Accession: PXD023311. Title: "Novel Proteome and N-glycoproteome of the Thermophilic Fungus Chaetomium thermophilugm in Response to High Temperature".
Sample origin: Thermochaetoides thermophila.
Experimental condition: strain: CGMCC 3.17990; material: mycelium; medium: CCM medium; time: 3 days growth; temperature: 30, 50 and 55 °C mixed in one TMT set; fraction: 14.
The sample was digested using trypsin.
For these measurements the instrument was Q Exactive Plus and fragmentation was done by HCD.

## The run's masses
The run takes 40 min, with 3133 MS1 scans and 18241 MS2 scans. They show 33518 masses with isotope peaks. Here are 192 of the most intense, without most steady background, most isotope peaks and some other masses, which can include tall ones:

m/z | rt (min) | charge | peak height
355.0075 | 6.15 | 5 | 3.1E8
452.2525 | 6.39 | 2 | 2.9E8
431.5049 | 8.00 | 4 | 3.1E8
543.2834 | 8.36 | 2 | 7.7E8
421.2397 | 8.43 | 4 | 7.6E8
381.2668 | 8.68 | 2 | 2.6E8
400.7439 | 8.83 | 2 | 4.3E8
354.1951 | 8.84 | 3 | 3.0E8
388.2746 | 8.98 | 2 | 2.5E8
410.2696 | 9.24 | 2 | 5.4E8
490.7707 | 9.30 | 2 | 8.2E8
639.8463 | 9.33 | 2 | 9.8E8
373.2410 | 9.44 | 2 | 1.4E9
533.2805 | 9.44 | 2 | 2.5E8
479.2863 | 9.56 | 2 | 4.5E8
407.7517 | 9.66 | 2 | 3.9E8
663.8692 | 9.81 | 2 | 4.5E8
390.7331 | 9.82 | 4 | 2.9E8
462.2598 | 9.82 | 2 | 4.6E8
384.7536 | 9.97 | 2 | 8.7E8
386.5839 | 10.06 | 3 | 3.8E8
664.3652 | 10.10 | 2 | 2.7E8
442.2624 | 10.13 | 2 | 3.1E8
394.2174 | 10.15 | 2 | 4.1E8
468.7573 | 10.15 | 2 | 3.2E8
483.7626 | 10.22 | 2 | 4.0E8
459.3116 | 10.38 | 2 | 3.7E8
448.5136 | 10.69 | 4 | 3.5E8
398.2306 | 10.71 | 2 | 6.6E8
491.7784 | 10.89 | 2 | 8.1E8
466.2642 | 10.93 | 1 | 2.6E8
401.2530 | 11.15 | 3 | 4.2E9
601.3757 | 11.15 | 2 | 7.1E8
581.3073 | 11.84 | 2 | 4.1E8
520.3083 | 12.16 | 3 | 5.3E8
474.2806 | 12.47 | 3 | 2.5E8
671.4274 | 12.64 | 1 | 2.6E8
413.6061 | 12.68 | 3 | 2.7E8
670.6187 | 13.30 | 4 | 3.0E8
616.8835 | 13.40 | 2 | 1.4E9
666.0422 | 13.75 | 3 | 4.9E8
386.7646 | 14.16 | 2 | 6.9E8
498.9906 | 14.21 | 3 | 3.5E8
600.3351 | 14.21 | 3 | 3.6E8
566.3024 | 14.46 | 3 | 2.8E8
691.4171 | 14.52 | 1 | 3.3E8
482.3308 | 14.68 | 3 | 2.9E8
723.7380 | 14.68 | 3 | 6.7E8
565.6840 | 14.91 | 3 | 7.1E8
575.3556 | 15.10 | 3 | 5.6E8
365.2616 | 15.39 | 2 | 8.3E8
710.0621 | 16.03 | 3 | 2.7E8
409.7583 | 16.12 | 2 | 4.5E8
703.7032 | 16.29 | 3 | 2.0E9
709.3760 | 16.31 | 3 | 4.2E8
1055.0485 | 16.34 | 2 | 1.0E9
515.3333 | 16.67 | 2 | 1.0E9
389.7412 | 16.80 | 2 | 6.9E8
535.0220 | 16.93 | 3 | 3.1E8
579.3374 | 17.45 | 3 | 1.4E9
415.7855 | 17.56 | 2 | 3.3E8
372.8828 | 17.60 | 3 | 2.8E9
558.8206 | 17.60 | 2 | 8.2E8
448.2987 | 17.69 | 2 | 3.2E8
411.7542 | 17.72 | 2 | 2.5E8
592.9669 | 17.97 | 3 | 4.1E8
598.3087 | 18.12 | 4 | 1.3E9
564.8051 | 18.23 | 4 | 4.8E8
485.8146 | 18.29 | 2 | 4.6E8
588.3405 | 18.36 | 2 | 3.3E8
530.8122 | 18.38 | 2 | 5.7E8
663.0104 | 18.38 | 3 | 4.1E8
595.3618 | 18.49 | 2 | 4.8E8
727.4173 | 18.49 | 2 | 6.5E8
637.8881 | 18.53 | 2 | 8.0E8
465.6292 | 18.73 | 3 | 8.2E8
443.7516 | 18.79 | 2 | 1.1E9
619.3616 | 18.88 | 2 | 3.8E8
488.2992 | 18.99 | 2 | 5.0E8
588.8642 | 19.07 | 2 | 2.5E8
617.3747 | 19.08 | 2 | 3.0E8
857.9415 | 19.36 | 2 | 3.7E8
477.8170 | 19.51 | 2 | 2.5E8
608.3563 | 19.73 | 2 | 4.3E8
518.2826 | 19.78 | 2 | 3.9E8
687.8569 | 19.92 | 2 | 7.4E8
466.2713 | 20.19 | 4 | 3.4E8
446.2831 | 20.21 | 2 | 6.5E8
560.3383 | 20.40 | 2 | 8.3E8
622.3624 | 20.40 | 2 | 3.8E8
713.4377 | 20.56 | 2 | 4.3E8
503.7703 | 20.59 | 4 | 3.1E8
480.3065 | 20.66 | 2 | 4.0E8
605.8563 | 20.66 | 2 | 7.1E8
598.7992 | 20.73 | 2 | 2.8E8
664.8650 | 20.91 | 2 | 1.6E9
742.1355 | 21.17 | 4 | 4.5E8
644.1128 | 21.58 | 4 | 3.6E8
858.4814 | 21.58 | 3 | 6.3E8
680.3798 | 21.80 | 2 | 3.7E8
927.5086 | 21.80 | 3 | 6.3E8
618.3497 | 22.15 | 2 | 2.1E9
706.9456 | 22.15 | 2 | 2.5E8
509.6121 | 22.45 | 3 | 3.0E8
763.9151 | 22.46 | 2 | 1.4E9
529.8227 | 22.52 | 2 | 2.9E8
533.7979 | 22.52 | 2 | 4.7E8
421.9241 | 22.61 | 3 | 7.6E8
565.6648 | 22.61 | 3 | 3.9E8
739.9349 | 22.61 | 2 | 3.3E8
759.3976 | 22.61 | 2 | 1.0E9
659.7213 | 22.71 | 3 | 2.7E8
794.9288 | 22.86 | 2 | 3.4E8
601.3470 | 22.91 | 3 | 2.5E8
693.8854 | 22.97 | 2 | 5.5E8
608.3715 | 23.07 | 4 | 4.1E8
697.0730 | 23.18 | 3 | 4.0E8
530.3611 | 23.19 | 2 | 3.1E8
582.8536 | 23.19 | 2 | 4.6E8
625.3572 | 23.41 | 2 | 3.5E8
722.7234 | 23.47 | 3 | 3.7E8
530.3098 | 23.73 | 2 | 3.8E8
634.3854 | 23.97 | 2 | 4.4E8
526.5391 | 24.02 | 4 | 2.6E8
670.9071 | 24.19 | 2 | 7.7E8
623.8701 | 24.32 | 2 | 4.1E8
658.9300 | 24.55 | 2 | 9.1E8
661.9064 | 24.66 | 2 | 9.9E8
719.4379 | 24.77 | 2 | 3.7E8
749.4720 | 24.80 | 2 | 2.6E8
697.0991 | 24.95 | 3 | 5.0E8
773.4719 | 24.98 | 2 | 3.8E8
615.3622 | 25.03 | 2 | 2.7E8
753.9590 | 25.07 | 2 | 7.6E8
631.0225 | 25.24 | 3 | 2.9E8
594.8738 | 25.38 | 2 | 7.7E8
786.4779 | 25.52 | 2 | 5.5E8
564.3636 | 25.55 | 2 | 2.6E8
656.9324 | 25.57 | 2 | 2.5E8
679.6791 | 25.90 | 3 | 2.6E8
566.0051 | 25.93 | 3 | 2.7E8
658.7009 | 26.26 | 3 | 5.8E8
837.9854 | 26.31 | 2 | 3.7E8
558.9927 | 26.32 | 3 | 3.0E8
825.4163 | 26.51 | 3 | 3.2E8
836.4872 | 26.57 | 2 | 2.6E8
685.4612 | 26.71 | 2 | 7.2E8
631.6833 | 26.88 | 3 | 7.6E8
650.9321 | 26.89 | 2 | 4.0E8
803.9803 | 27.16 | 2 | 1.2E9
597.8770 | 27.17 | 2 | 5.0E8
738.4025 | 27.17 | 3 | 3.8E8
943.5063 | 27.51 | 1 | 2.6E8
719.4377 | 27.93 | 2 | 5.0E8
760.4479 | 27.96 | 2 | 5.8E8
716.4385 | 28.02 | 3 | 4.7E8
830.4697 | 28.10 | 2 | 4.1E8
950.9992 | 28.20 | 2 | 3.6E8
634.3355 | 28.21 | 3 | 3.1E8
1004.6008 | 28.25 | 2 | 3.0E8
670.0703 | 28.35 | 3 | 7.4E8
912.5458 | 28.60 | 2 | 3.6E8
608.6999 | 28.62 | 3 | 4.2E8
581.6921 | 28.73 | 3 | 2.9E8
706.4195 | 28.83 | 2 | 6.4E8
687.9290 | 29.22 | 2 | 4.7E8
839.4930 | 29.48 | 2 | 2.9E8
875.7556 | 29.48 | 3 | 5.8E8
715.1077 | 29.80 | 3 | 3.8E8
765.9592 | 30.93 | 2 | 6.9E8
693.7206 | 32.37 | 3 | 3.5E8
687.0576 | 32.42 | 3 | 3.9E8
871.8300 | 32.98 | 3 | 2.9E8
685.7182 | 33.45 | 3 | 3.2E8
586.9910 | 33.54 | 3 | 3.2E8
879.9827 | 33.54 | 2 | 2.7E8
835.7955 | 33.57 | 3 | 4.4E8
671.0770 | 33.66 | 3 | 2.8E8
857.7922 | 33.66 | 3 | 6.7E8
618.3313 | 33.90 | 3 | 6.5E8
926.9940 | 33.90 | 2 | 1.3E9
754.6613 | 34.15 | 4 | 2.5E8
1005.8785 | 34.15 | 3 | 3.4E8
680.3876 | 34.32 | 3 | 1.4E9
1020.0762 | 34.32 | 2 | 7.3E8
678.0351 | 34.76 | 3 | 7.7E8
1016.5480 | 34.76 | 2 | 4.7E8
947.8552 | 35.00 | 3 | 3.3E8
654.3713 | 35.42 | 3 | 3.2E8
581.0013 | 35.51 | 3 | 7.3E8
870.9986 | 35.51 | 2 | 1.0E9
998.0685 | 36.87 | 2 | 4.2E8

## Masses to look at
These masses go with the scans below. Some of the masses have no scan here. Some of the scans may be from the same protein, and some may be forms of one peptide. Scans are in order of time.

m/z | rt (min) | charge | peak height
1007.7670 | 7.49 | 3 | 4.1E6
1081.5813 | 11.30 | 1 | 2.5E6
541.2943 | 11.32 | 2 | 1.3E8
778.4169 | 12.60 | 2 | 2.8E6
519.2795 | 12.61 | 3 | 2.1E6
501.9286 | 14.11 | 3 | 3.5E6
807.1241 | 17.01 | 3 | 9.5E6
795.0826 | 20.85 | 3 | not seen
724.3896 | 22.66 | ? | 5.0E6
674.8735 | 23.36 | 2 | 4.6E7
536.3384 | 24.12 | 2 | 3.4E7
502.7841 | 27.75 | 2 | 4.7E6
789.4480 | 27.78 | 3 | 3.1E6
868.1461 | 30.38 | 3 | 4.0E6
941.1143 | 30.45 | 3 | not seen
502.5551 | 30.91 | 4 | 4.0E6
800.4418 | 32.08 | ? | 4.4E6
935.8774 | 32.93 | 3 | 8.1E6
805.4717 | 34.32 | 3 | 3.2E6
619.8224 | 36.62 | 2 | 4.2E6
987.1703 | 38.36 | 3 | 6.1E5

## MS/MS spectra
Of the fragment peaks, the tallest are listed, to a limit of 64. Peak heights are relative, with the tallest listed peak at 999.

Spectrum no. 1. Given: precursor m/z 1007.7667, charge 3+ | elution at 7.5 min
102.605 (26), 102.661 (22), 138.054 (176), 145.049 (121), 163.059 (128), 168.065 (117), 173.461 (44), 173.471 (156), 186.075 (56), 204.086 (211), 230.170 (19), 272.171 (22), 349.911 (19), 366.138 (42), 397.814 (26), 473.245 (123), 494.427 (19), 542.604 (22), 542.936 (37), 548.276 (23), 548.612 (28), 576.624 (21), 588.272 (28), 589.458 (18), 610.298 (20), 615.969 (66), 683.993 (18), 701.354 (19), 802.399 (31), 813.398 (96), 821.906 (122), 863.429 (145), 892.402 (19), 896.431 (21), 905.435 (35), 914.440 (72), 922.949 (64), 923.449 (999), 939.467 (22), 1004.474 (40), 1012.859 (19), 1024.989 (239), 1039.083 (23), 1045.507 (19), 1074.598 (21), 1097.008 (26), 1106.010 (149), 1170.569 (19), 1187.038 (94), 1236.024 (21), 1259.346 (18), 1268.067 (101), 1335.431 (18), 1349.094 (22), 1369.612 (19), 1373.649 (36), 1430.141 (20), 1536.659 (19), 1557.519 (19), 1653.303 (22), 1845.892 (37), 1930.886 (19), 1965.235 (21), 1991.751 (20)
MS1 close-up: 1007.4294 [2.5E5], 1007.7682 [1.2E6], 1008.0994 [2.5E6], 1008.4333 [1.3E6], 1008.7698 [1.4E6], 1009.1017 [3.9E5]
Proposed peptides:
1. [+229.1629]-TC[+57.0215]VN[+1378.4757]HTLDSNPR (prob. 0.90)
Annotated peaks: 138.054 HexNAc fragment oxonium; 168.065 HexNAc-2H2O oxonium; 186.075 HexNAc-H2O oxonium; 204.086 HexNAc oxonium; 230.170 tag ion; 272.171 y2+; 366.138 HexHexNAc oxonium; 473.245 y4+; 548.276 Y0+++; 548.612 Y0+++ 13C; 588.272 y5+; 615.969 Y1+++; 701.354 y6+; 802.399 y7+; 821.906 Y0++; 923.449 Y1++; 939.467 y8+; 1024.989 Y2++; 1106.010 Y3++; 1170.569 b8+; 1187.038 Y4++; 1268.067 Y5++; 1845.892 Y1+

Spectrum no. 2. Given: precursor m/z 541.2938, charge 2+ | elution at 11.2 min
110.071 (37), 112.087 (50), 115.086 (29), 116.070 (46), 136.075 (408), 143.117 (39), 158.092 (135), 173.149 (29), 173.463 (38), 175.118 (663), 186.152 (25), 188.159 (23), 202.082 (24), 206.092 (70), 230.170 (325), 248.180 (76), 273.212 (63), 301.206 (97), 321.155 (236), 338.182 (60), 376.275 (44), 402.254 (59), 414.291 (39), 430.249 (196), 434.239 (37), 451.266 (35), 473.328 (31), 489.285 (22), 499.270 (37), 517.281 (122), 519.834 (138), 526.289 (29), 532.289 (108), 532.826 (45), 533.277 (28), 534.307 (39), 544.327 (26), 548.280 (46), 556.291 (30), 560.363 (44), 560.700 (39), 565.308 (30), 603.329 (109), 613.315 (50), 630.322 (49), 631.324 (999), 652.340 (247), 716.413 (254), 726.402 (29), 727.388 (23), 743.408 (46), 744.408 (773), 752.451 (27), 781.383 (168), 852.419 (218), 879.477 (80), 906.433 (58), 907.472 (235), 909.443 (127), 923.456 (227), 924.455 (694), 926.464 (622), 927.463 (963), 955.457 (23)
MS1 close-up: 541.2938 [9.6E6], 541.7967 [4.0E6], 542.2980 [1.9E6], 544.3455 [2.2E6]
Proposed peptides:
1. [+229.1629]-AESNLYR (prob. 0.99)
Annotated peaks: 112.087 immonium R-NH3; 136.075 immonium Y; 158.092 y1-NH3+; 175.118 y1+; 202.082 internal-SN; 230.170 tag ion; 273.212 a1+; 301.206 b1+; 321.155 y2-NH3+; 338.182 y2+; 402.254 a2+; 430.249 b2+; 434.239 y3-NH3+; 451.266 y3+; 489.285 a3+; 499.270 b3-H2O+; 517.281 b3+; 532.289 p-H2O++; 548.280 y4-NH3+; 565.308 y4+; 603.329 a4+; 613.315 b4-H2O+; 631.324 b4+; 652.340 y5+; 716.413 a5+; 726.402 b5-H2O+; 727.388 b5-NH3+; 744.408 b5+; 781.383 y6+; 879.477 a6+; 907.472 b6+

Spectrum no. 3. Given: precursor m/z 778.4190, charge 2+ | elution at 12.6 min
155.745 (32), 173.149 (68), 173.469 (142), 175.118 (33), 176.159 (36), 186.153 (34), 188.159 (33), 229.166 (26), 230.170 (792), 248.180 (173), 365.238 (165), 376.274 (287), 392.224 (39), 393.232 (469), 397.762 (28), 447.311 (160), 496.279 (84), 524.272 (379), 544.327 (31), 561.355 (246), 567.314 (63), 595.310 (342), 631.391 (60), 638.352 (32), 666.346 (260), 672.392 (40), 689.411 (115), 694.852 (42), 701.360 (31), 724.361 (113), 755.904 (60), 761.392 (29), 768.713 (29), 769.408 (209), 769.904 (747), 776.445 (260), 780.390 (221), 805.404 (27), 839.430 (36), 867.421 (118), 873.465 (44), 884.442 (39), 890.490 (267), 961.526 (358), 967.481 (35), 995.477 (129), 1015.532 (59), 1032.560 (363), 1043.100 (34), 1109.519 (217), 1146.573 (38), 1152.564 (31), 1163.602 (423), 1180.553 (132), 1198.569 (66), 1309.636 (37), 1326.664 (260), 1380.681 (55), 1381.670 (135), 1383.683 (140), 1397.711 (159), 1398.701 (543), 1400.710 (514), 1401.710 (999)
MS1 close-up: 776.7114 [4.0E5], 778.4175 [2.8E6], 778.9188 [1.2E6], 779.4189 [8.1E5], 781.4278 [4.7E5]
Proposed peptides:
1. [+229.1629]-YMAANSQNAK[+229.1629] (prob. 0.99)
Annotated peaks: 230.170 tag ion; 365.238 a1+; 376.274 y1+; 393.232 b1+; 447.311 y2+; 496.279 a2+; 524.272 b2+; 544.327 y3-NH3+; 561.355 y3+; 567.314 a3+; 595.310 b3+; 638.352 a4+; 666.346 b4+; 672.392 y4-NH3+; 689.411 y4+; 769.408 p-H2O++; 769.904 p-NH3++; 776.445 y5+; 780.390 b5+; 839.430 a6+; 867.421 b6+; 873.465 y6-NH3+; 890.490 y6+; 961.526 y7+; 967.481 a7+; 995.477 b7+; 1015.532 y8-NH3+; 1032.560 y8+; 1109.519 b8+; 1146.573 y9-NH3+; 1152.564 a9+; 1163.602 y9+; 1180.553 b9+

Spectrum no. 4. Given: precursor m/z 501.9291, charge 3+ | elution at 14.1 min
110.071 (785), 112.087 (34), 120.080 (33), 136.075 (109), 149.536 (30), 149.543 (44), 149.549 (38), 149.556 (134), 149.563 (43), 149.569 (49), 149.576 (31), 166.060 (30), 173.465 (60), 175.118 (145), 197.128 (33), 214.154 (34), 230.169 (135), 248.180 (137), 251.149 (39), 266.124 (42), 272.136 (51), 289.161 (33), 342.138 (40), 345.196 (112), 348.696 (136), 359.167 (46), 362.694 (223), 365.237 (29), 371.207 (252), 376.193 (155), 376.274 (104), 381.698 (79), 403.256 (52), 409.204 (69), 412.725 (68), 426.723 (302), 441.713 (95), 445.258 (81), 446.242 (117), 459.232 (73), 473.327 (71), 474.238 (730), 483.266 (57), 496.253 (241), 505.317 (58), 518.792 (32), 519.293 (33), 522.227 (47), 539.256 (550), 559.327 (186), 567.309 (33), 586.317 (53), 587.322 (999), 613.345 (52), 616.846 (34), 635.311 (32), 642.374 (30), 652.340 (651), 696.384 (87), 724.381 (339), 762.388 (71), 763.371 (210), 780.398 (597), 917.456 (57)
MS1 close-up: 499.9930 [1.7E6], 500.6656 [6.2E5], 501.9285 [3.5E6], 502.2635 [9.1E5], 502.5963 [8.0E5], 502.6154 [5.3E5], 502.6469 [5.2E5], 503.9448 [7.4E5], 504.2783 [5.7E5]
Proposed peptides:
1. [+229.1629]-DEIHQLYSNR (prob. 0.99)
Annotated peaks: 110.071 immonium H; 112.087 immonium R-NH3; 136.075 immonium Y; 175.118 y1+; 230.169 tag ion; 251.149 internal-IH; 266.124 internal-HQ; 272.136 y2-NH3+; 289.161 y2+; 345.196 b1+; 359.167 y3-NH3+; 362.694 b4++; 376.193 y3+; 381.698 y6-H2O++; 426.723 b5++; 446.242 a2+; 459.232 y7++; 474.238 b2+; 483.266 b6++; 496.253 p-NH3+++; 522.227 y4-NH3+; 539.256 y4+; 559.327 a3+; 587.322 b3+; 635.311 y5-NH3+; 652.340 y5+; 696.384 a4+; 724.381 b4+; 762.388 y6-H2O+; 763.371 y6-NH3+; 780.398 y6+; 917.456 y7+

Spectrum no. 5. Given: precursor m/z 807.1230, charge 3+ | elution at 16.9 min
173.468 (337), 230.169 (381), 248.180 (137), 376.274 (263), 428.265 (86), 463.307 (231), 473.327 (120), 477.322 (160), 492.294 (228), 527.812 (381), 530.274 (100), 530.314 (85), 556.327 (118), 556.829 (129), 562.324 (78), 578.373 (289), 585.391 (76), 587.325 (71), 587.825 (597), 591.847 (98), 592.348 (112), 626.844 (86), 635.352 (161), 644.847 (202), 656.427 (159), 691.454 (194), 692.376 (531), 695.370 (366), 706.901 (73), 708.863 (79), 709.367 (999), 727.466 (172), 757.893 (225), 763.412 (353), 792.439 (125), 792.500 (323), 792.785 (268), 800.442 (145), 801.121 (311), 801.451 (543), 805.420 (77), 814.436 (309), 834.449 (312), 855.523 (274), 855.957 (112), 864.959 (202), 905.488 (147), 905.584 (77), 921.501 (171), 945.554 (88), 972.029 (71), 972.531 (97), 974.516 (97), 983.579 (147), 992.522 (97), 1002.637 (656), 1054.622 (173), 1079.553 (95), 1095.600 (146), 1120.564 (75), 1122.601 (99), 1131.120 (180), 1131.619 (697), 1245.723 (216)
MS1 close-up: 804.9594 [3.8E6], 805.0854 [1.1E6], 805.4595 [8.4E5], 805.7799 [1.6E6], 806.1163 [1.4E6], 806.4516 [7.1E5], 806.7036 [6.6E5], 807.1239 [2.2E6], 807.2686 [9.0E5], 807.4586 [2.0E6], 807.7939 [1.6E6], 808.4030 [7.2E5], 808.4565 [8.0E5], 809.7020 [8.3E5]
Proposed peptides:
1. [+229.1629]-GNEATK[+229.1629]DNEPITLTTK[+229.1629] (prob. 0.99)
Annotated peaks: 230.169 tag ion; 376.274 y1+; 477.322 y2+; 530.274 b3+; 530.314 b6++; 578.373 y3+; 587.825 b7++; 644.847 b8++; 691.454 y4+; 709.367 b9++; 757.893 b10++; 792.500 y5+; 801.121 p-H2O+++; 801.451 p-NH3+++; 814.436 b11++; 855.957 b12-H2O++; 864.959 b12++; 905.584 y6+; 921.501 b13++; 945.554 y13++; 972.029 b14++; 972.531 b14++ 13C; 1002.637 y7+; 1245.723 y9+

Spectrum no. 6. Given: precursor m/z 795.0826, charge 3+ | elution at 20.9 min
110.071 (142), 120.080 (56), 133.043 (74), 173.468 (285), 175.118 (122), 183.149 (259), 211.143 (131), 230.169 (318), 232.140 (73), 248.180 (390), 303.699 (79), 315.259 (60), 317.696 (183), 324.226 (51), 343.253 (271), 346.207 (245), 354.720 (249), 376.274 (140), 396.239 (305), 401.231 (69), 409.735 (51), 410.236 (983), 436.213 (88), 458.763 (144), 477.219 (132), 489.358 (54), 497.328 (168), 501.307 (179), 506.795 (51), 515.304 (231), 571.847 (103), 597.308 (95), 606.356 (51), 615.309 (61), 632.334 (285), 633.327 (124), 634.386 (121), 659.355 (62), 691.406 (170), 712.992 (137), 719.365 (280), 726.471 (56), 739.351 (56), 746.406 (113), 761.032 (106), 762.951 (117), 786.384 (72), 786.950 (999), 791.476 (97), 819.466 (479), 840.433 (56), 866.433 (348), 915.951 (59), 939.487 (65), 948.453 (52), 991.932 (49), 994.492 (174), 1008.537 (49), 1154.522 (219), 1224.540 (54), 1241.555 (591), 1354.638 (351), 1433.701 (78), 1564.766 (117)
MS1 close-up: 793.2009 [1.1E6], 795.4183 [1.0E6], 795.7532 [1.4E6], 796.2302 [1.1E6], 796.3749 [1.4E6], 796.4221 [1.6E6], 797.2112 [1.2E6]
Proposed peptides:
1. [+229.1629]-IPGHGQPILSC[+57.0215]QFSPVSSSR (prob. 0.99)
Annotated peaks: 110.071 immonium H; 120.080 immonium F; 133.043 immonium C(cam); 175.118 y1+; 183.149 internal-PI-CO; 211.143 internal-PI; 230.169 tag ion; 315.259 a1+; 317.696 b4++; 324.226 internal-PIL; 343.253 b1+; 346.207 b5++; 401.231 b6-H2O++; 410.236 b6++; 436.213 y4+; 458.763 b7++; 477.219 internal-PGHGQ; 497.328 b3+; 506.795 b8-NH3++; 515.304 b8++; 571.847 b9++; 606.356 b10-H2O++; 615.309 y6-NH3+; 632.334 y6+; 634.386 b4+; 691.406 b5+; 719.365 y7+; 819.466 b6+; 866.433 y8+; 994.492 y9+; 1154.522 y10+; 1241.555 y11+; 1354.638 y12+; 1564.766 y14+

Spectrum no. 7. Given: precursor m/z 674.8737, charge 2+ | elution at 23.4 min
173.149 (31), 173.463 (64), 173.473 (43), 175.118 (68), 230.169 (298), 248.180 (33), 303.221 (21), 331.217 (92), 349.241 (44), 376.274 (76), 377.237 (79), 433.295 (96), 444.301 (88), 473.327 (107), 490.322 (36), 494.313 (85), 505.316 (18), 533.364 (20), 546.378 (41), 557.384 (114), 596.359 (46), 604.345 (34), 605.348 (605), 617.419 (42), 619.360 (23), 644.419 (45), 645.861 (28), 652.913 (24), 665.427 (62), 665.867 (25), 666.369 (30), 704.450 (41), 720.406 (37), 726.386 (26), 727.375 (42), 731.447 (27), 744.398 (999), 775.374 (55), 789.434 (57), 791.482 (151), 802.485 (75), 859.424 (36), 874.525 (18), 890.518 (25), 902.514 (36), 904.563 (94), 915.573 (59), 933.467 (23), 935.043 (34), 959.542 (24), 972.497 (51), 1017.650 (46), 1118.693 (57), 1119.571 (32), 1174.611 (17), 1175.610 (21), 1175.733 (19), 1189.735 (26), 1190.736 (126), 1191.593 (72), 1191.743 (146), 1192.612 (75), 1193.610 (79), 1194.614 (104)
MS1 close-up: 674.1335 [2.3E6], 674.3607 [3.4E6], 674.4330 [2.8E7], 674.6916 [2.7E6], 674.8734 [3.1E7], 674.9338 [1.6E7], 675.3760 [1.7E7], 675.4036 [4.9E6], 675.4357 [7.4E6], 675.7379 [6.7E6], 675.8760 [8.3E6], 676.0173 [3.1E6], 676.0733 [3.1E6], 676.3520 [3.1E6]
Proposed peptides:
1. [+229.1629]-FLDPSLGSQR (prob. 0.99)
Annotated peaks: 175.118 y1+; 230.169 tag ion; 349.241 a1+; 377.237 b1+; 490.322 b2+; 605.348 b3+; 665.867 p-H2O++; 666.369 p-H2O++ 13C; 726.386 y7-H2O+; 727.375 y7-NH3+; 744.398 y7+; 789.434 b5+; 859.424 y8+; 874.525 a6+; 902.514 b6+; 959.542 b7+
Likely interfering peptide: [+229.1629]-TLISSAIGK[+229.1629] (2+), giving 376.274 y1+; 433.295 y2+; 444.301 b2+; 546.378 y3+; 557.384 b3+; 617.419 y4+; 644.419 b4+; 704.450 y5+; 731.447 b5+; 791.482 y6+; 802.485 b6+; 904.563 y7+; 915.573 b7+; 1017.650 y8+

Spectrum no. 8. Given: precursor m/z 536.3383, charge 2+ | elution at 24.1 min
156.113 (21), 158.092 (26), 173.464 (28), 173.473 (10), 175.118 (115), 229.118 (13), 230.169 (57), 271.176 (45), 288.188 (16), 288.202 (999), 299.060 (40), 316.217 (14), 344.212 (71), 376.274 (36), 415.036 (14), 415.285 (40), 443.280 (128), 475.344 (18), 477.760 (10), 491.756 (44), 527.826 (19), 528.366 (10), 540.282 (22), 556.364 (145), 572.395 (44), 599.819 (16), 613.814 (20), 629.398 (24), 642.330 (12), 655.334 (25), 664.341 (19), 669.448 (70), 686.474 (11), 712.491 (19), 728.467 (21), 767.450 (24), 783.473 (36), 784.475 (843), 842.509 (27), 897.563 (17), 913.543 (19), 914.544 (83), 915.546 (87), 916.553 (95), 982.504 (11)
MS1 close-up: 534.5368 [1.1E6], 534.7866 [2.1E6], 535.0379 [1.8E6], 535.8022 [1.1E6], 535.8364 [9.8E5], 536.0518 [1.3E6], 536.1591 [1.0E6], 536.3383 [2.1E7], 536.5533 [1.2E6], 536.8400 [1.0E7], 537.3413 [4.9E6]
Proposed peptides:
1. [+229.1629]-NVILDLR (prob. 0.99)
Annotated peaks: 158.092 y1-NH3+; 175.118 y1+; 229.118 internal-LD; 230.169 tag ion; 271.176 y2-NH3+; 288.202 y2+; 316.217 a1+; 344.212 b1+; 415.285 a2+; 443.280 b2+; 527.826 p-NH3++; 528.366 a3+; 556.364 b3+; 629.398 y5+; 669.448 b4+; 728.467 y6+; 767.450 b5-NH3+; 784.475 b5+; 897.563 b6+

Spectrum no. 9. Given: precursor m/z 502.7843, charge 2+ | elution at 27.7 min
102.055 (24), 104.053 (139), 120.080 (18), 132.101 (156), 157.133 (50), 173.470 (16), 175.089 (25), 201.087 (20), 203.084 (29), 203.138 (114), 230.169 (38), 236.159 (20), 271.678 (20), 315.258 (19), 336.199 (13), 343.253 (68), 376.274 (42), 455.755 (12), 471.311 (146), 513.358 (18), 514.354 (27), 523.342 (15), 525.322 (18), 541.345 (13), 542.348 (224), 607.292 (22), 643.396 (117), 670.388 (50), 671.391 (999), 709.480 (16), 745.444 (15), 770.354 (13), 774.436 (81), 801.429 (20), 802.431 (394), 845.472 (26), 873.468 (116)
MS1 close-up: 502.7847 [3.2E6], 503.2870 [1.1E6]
Proposed peptides:
1. [+229.1629]-LQAEMAI (prob. 0.99)
Annotated peaks: 102.055 immonium E; 104.053 immonium M; 132.101 y1+; 175.089 internal-MA-CO; 201.087 internal-AE; 203.084 internal-MA; 203.138 y2+; 230.169 tag ion; 315.258 a1+; 343.253 b1+; 471.311 b2+; 514.354 a3+; 525.322 b3-NH3+; 542.348 b3+; 643.396 a4+; 671.391 b4+; 774.436 a5+; 802.431 b5+; 845.472 a6+; 873.468 b6+

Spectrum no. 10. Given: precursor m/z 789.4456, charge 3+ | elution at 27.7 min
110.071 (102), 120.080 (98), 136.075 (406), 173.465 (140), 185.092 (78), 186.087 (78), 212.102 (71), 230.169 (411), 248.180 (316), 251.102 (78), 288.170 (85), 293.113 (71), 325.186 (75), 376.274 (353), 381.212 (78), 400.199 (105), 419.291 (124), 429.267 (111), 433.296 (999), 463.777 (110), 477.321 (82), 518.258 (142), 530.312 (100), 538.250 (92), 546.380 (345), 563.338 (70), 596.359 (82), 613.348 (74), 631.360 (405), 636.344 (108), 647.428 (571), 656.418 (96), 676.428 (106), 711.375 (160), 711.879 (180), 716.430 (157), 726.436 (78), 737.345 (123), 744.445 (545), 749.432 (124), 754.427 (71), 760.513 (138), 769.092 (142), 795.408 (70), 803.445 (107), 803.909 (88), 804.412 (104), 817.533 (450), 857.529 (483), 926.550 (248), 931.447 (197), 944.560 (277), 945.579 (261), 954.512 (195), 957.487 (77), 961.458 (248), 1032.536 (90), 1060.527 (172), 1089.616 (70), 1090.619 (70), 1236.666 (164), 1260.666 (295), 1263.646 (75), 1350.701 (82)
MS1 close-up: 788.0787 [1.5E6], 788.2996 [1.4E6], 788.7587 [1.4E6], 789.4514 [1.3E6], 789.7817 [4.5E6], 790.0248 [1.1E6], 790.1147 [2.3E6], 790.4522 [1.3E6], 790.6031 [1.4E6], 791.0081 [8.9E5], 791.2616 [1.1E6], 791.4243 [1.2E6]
Proposed peptides:
1. [+229.1629]-ATGATILSYENAQGLTIGK[+229.1629] (prob. 0.99)
Annotated peaks: 136.075 immonium Y; 186.087 internal-NA; 230.169 tag ion; 251.102 internal-SY; 293.113 internal-YE; 376.274 y1+; 433.296 y2+; 530.312 b4+; 546.380 y3+; 613.348 b5-H2O+; 631.360 b5+; 647.428 y4+; 726.436 b6-H2O+; 744.445 b6+; 760.513 y5+; 817.533 y6+; 857.529 b7+; 926.550 b8-H2O+; 944.560 b8+; 1089.616 b9-H2O+; 1090.619 b9-H2O+ 13C; 1236.666 b10+; 1350.701 b11+

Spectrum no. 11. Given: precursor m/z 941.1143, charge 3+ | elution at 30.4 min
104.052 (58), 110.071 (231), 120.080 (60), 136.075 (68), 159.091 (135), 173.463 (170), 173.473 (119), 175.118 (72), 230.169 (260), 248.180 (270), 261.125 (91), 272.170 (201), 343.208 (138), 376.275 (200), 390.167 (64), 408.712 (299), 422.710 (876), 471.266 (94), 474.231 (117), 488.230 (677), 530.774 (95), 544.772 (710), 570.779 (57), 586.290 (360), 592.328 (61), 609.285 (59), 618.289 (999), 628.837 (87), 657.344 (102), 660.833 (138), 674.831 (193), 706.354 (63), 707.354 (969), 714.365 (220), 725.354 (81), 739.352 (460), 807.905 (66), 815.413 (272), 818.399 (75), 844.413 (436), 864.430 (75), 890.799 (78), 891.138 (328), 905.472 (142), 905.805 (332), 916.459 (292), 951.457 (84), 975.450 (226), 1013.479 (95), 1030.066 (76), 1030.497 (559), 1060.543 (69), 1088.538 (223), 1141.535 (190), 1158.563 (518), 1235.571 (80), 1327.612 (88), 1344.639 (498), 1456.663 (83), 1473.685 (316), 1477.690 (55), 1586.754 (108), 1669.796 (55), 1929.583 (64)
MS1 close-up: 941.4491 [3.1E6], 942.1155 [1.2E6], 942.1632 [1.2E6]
Proposed peptides:
1. [+229.1629]-NFTDHMLM[+15.9949]IEWQNTTGWQAPR (prob. 0.99)
Annotated peaks: 104.052 immonium M; 110.071 immonium H; 120.080 immonium F; 159.091 immonium W; 175.118 y1+; 230.169 tag ion; 261.125 internal-LM[+15.9949]; 272.170 y2+; 343.208 y3+; 390.167 internal-M[+15.9949]IE; 422.710 b5++; 471.266 y4+; 488.230 b6++; 544.772 b7++; 570.779 y10-H2O++; 592.328 b3+; 609.285 b8-H2O++; 618.289 b8++; 657.344 y5+; 674.831 b9++; 707.354 b4+; 714.365 y6+; 739.352 b10++; 815.413 y7+; 844.413 b5+; 916.459 y8+; 975.450 b6+; 1013.479 y9-NH3+; 1030.497 y9+; 1060.543 a7+; 1088.538 b7+; 1141.535 y10-NH3+; 1158.563 y10+; 1235.571 b8+; 1327.612 y11-NH3+; 1344.639 y11+; 1456.663 y12-NH3+; 1473.685 y12+; 1477.690 b10+; 1586.754 y13+; 1669.796 y14-CH4SO+

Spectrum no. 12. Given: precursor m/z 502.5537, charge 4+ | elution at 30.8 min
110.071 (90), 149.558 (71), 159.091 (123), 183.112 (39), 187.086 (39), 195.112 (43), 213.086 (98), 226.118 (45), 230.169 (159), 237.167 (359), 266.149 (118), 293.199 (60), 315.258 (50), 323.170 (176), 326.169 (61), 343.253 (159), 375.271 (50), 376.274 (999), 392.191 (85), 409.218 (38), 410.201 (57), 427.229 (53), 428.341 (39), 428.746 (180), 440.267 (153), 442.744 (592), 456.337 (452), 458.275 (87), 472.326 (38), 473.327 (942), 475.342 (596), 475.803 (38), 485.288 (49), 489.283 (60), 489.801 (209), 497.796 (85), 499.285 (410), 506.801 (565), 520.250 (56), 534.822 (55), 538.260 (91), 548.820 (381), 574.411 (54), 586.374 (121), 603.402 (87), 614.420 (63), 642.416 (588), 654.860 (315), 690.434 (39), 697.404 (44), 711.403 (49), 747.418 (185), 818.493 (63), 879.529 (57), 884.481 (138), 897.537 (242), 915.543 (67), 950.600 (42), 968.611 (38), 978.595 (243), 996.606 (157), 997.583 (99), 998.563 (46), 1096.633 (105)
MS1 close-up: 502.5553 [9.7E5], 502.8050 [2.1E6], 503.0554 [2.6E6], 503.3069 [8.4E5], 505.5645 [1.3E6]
Proposed peptides:
1. [+229.1629]-IEQFHIVPDLLPK[+229.1629] (prob. 0.99)
Annotated peaks: 110.071 immonium H; 213.086 internal-PD; 230.169 tag ion; 237.167 y2++; 315.258 a1+; 326.169 internal-PDL; 343.253 b1+; 376.274 y1+; 442.744 b5++; 473.327 y2+; 499.285 b6++; 548.820 b7++; 654.860 b9++; 711.403 b10++; 747.418 b4+; 884.481 b5+; 1096.633 b7+
Likely interfering peptide: [+229.1629]-IIWPTGVPPAGSQVK[+229.1629] (4+), giving 456.337 b2+; 475.342 y2+; 603.402 y3+; 642.416 b3+; 690.434 y4+; 818.493 y6+; 897.537 b6+; 915.543 y7+; 996.606 b7+

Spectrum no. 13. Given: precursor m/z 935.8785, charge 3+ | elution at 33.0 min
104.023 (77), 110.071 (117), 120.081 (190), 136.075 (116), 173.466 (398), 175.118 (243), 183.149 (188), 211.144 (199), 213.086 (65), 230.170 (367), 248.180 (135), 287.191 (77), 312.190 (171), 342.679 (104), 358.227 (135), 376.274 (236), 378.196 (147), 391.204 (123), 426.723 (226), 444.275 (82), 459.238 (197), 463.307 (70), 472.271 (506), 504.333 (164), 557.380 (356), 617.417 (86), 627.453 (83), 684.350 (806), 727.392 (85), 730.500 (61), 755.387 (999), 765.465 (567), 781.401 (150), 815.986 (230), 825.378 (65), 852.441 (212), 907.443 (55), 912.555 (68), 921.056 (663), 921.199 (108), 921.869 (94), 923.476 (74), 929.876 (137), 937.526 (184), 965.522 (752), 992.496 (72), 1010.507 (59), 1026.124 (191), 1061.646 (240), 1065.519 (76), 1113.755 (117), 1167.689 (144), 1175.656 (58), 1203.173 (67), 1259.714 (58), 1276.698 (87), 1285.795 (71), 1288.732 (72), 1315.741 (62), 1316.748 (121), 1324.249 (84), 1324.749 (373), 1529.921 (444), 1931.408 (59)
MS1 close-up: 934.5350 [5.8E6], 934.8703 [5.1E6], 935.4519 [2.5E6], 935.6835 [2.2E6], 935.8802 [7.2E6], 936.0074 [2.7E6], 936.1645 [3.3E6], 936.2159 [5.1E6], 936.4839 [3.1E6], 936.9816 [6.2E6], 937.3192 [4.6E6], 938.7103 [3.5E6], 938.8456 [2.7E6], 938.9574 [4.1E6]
Proposed peptides:
1. [+229.1629]-GANPDAPLPLTPFGDK[+229.1629]ELLILR (prob. 0.99)
Annotated peaks: 120.081 immonium F; 175.118 y1+; 183.149 internal-PL-CO; 211.144 internal-PL; 213.086 internal-PD; 230.170 tag ion; 287.191 b1+; 312.190 internal-PLT; 358.227 b2+; 444.275 a3+; 472.271 b3+; 557.380 y7++; 627.453 y5+; 684.350 b5+; 727.392 a6+; 755.387 b6+; 765.465 y11++; 815.986 y12++; 852.441 b7+; 921.056 y14++; 929.876 p-H2O+++; 937.526 a8+; 965.522 b8+; 1026.124 y16++; 1061.646 y17++; 1113.755 y7+; 1167.689 y19++; 1175.656 b10+; 1203.173 b19++; 1259.714 b20++; 1276.698 b11+; 1285.795 y9+; 1529.921 y11+

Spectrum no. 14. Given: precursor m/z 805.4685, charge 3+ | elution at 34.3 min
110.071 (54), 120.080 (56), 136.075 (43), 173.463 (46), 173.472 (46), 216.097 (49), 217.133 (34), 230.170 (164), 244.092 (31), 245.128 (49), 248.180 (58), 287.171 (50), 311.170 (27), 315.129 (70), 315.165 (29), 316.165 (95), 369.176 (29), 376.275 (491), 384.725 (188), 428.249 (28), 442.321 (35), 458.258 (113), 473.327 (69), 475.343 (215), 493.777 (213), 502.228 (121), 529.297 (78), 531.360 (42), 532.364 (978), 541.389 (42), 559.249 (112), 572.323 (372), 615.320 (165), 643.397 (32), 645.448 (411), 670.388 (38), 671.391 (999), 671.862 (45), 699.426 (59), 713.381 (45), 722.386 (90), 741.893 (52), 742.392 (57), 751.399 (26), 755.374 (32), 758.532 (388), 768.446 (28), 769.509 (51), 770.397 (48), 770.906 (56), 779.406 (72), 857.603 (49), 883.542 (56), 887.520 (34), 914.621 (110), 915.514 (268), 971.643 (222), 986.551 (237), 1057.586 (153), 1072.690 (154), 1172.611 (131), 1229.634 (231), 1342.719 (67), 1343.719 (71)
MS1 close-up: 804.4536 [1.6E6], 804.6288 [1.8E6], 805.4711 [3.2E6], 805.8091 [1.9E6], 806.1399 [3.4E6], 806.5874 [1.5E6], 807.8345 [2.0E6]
Proposed peptides:
1. [+229.1629]-GGLDVPFAADGLTGGVLLGVK[+229.1629] (prob. 0.99)
Annotated peaks: 120.080 immonium F; 216.097 internal-TGG; 217.133 internal-PF-CO; 230.170 tag ion; 244.092 internal-ADG; 245.128 internal-PF; 315.129 internal-AADG; 315.165 internal-TGGV; 316.165 internal-PFA; 376.275 y1+; 475.343 y2+; 502.228 internal-PFAAD; 532.364 y3+; 559.249 internal-PFAADG; 572.323 b4+; 643.397 a5+; 645.448 y4+; 671.391 b5+; 758.532 y5+; 768.446 b6+; 857.603 y6+; 887.520 a7+; 914.621 y7+; 915.514 b7+; 971.643 y8+; 986.551 b8+; 1057.586 b9+; 1072.690 y9+; 1172.611 b10+; 1229.634 b11+; 1342.719 b12+; 1343.719 b12+ 13C

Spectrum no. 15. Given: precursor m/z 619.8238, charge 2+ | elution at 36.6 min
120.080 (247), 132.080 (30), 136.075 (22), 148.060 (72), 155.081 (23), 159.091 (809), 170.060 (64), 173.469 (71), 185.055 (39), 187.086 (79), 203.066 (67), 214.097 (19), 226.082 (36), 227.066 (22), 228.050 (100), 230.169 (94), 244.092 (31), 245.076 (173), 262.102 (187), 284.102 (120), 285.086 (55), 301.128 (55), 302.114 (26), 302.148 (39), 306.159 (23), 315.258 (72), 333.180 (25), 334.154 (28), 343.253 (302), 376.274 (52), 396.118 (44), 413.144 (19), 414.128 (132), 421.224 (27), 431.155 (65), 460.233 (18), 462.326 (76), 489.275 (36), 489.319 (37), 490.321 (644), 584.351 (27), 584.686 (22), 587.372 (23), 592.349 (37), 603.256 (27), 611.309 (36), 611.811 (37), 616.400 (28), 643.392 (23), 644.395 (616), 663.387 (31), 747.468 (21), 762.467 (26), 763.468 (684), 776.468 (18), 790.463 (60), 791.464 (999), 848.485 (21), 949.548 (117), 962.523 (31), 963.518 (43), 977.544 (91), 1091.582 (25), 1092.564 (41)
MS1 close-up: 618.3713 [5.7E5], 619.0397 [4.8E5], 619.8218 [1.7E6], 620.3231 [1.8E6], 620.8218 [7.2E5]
Proposed peptides:
1. [+229.1629]-LFPGFWNE (prob. 0.99)
Annotated peaks: 120.080 immonium F; 148.060 y1+; 155.081 internal-PG; 159.091 immonium W; 230.169 tag ion; 244.092 y2-H2O+; 245.076 y2-NH3+; 262.102 y2+; 301.128 internal-WN; 302.148 internal-FPG; 306.159 internal-FW-CO; 315.258 a1+; 334.154 internal-FW; 343.253 b1+; 431.155 y3-NH3+; 462.326 a2+; 490.321 b2+; 587.372 b3+; 611.309 p-NH3++; 611.811 p-NH3++ 13C; 616.400 a4+; 644.395 b4+; 763.468 a5+; 791.464 b5+; 949.548 a6+; 977.544 b6+; 1091.582 b7+

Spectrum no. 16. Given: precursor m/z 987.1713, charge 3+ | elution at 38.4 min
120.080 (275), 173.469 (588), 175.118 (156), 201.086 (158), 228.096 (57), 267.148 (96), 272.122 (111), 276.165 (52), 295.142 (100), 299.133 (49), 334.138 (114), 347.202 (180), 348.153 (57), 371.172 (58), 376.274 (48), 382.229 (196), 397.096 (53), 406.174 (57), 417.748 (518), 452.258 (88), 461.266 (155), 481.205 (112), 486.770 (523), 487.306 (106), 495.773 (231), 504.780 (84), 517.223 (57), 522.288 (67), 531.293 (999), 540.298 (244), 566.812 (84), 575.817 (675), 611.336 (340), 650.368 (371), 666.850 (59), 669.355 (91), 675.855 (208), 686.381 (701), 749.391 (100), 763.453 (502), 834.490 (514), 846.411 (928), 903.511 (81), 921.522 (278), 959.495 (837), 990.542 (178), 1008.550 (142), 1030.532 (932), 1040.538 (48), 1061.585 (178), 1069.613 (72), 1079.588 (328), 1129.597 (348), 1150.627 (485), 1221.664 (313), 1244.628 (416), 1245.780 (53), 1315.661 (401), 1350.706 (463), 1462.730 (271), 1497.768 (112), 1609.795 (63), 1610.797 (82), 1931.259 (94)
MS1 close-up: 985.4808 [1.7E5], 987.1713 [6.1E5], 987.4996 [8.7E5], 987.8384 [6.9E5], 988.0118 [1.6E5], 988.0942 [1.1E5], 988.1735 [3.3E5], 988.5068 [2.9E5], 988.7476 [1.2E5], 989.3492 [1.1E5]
Proposed peptides:
1. [+229.1629]-TGVYLASSAAAEFFADVALC[+57.0215]PLEATR (prob. 0.99)
Annotated peaks: 120.080 immonium F; 175.118 y1+; 201.086 internal-AE; 267.148 internal-FF-CO; 272.122 internal-AAE; 276.165 y2+; 295.142 internal-FF; 334.138 internal-FAD; 347.202 y3+; 348.153 internal-AEF; 371.172 internal-LC[+57.0215]P; 481.205 internal-FFAD; 487.306 b3+; 650.368 b4+; 669.355 y6-NH3+; 686.381 y6+; 763.453 b5+; 834.490 b6+; 846.411 y7+; 903.511 b7-H2O+; 921.522 b7+; 959.495 y8+; 990.542 b8-H2O+; 1008.550 b8+; 1030.532 y9+; 1061.585 b9-H2O+; 1079.588 b9+; 1129.597 y10+; 1150.627 b10+; 1221.664 b11+; 1244.628 y11+; 1315.661 y12+; 1350.706 b12+; 1462.730 y13+; 1497.768 b13+; 1609.795 y14+; 1610.797 y14+ 13C

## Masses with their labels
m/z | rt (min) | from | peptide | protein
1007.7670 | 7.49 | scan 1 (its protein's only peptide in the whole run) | [+229.1629]-TC[+57.0215]VN[+1378.4757]HTLDSNPR | 3-phytase (G0S8L4) (rests on one peptide)
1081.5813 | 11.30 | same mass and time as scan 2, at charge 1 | [+229.1629]-AESNLYR | S-methyl-5'-thioadenosine phosphorylase (G0S904)
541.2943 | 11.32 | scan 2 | [+229.1629]-AESNLYR | S-methyl-5'-thioadenosine phosphorylase (G0S904)
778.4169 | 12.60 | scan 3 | [+229.1629]-YMAANSQNAK[+229.1629] | S-methyl-5'-thioadenosine phosphorylase (G0S904)
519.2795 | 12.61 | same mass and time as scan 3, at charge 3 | [+229.1629]-YMAANSQNAK[+229.1629] | S-methyl-5'-thioadenosine phosphorylase (G0S904)
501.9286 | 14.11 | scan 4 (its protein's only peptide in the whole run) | [+229.1629]-DEIHQLYSNR | Uncharacterized protein (G0SH41) (rests on one peptide)
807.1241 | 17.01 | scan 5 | [+229.1629]-GNEATK[+229.1629]DNEPITLTTK[+229.1629] | Coatomer subunit beta' (G0S7Y9)
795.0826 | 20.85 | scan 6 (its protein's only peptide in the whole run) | [+229.1629]-IPGHGQPILSC[+57.0215]QFSPVSSSR | CTHT_0055700 (rests on one peptide)
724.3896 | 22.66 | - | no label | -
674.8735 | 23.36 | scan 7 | [+229.1629]-FLDPSLGSQR | Large ribosomal subunit protein mL38 (G0S7V2)
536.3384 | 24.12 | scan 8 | [+229.1629]-NVILDLR | Vacuolar-sorting protein SNF7 (G0SDS4)
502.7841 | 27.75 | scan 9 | [+229.1629]-LQAEMAI | Vacuolar-sorting protein SNF7 (G0SDS4)
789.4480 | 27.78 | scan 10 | [+229.1629]-ATGATILSYENAQGLTIGK[+229.1629] | Mating factor A secretion protein STE6-like protein (G0S4D2)
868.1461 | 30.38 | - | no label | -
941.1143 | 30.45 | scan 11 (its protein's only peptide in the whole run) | [+229.1629]-NFTDHMLM[+15.9949]IEWQNTTGWQAPR | Branched-chain-amino-acid aminotransferase (G0SAN1) (rests on one peptide)
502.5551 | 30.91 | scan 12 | [+229.1629]-IEQFHIVPDLLPK[+229.1629] | Large ribosomal subunit protein mL38 (G0S7V2)
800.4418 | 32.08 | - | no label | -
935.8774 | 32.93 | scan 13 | [+229.1629]-GANPDAPLPLTPFGDK[+229.1629]ELLILR | Mating factor A secretion protein STE6-like protein (G0S4D2)
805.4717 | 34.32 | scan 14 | [+229.1629]-GGLDVPFAADGLTGGVLLGVK[+229.1629] | Coatomer subunit beta' (G0S7Y9)
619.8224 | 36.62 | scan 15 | [+229.1629]-LFPGFWNE | S-methyl-5'-thioadenosine phosphorylase (G0S904)
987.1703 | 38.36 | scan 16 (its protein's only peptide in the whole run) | [+229.1629]-TGVYLASSAAAEFFADVALC[+57.0215]PLEATR | Putative mitochondrial phosphate carrier protein (G0RY88) (rests on one peptide)

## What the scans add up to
- Scans 2, 3 and 15: 3 peptides of S-methyl-5'-thioadenosine phosphorylase (CTHT_0044080, G0S904, Chaetomium thermophilum). These scans cover residues 183-189, 240-249 and 301-308 of its 308 residues.
- Scans 5 and 14: 2 peptides of Coatomer subunit beta' (CTHT_0037490, G0S7Y9, Chaetomium thermophilum). These scans cover residues 328-343 and 422-442 of its 833 residues.
- Scans 7 and 12: 2 peptides of Large ribosomal subunit protein mL38 (CTHT_0028920, G0S7V2, Chaetomium thermophilum). These scans cover residues 92-101 and 233-245 of its 499 residues.
- Scans 8 and 9: 2 peptides of Vacuolar-sorting protein SNF7 (CTHT_0052810, G0SDS4, Chaetomium thermophilum). These scans cover residues 21-27 and 214-220 of its 220 residues.
- Scans 10 and 13: 2 peptides of Mating factor A secretion protein STE6-like protein (CTHT_0039760, G0S4D2, Chaetomium thermophilum). These scans cover residues 158-179 and 391-409 of its 1809 residues.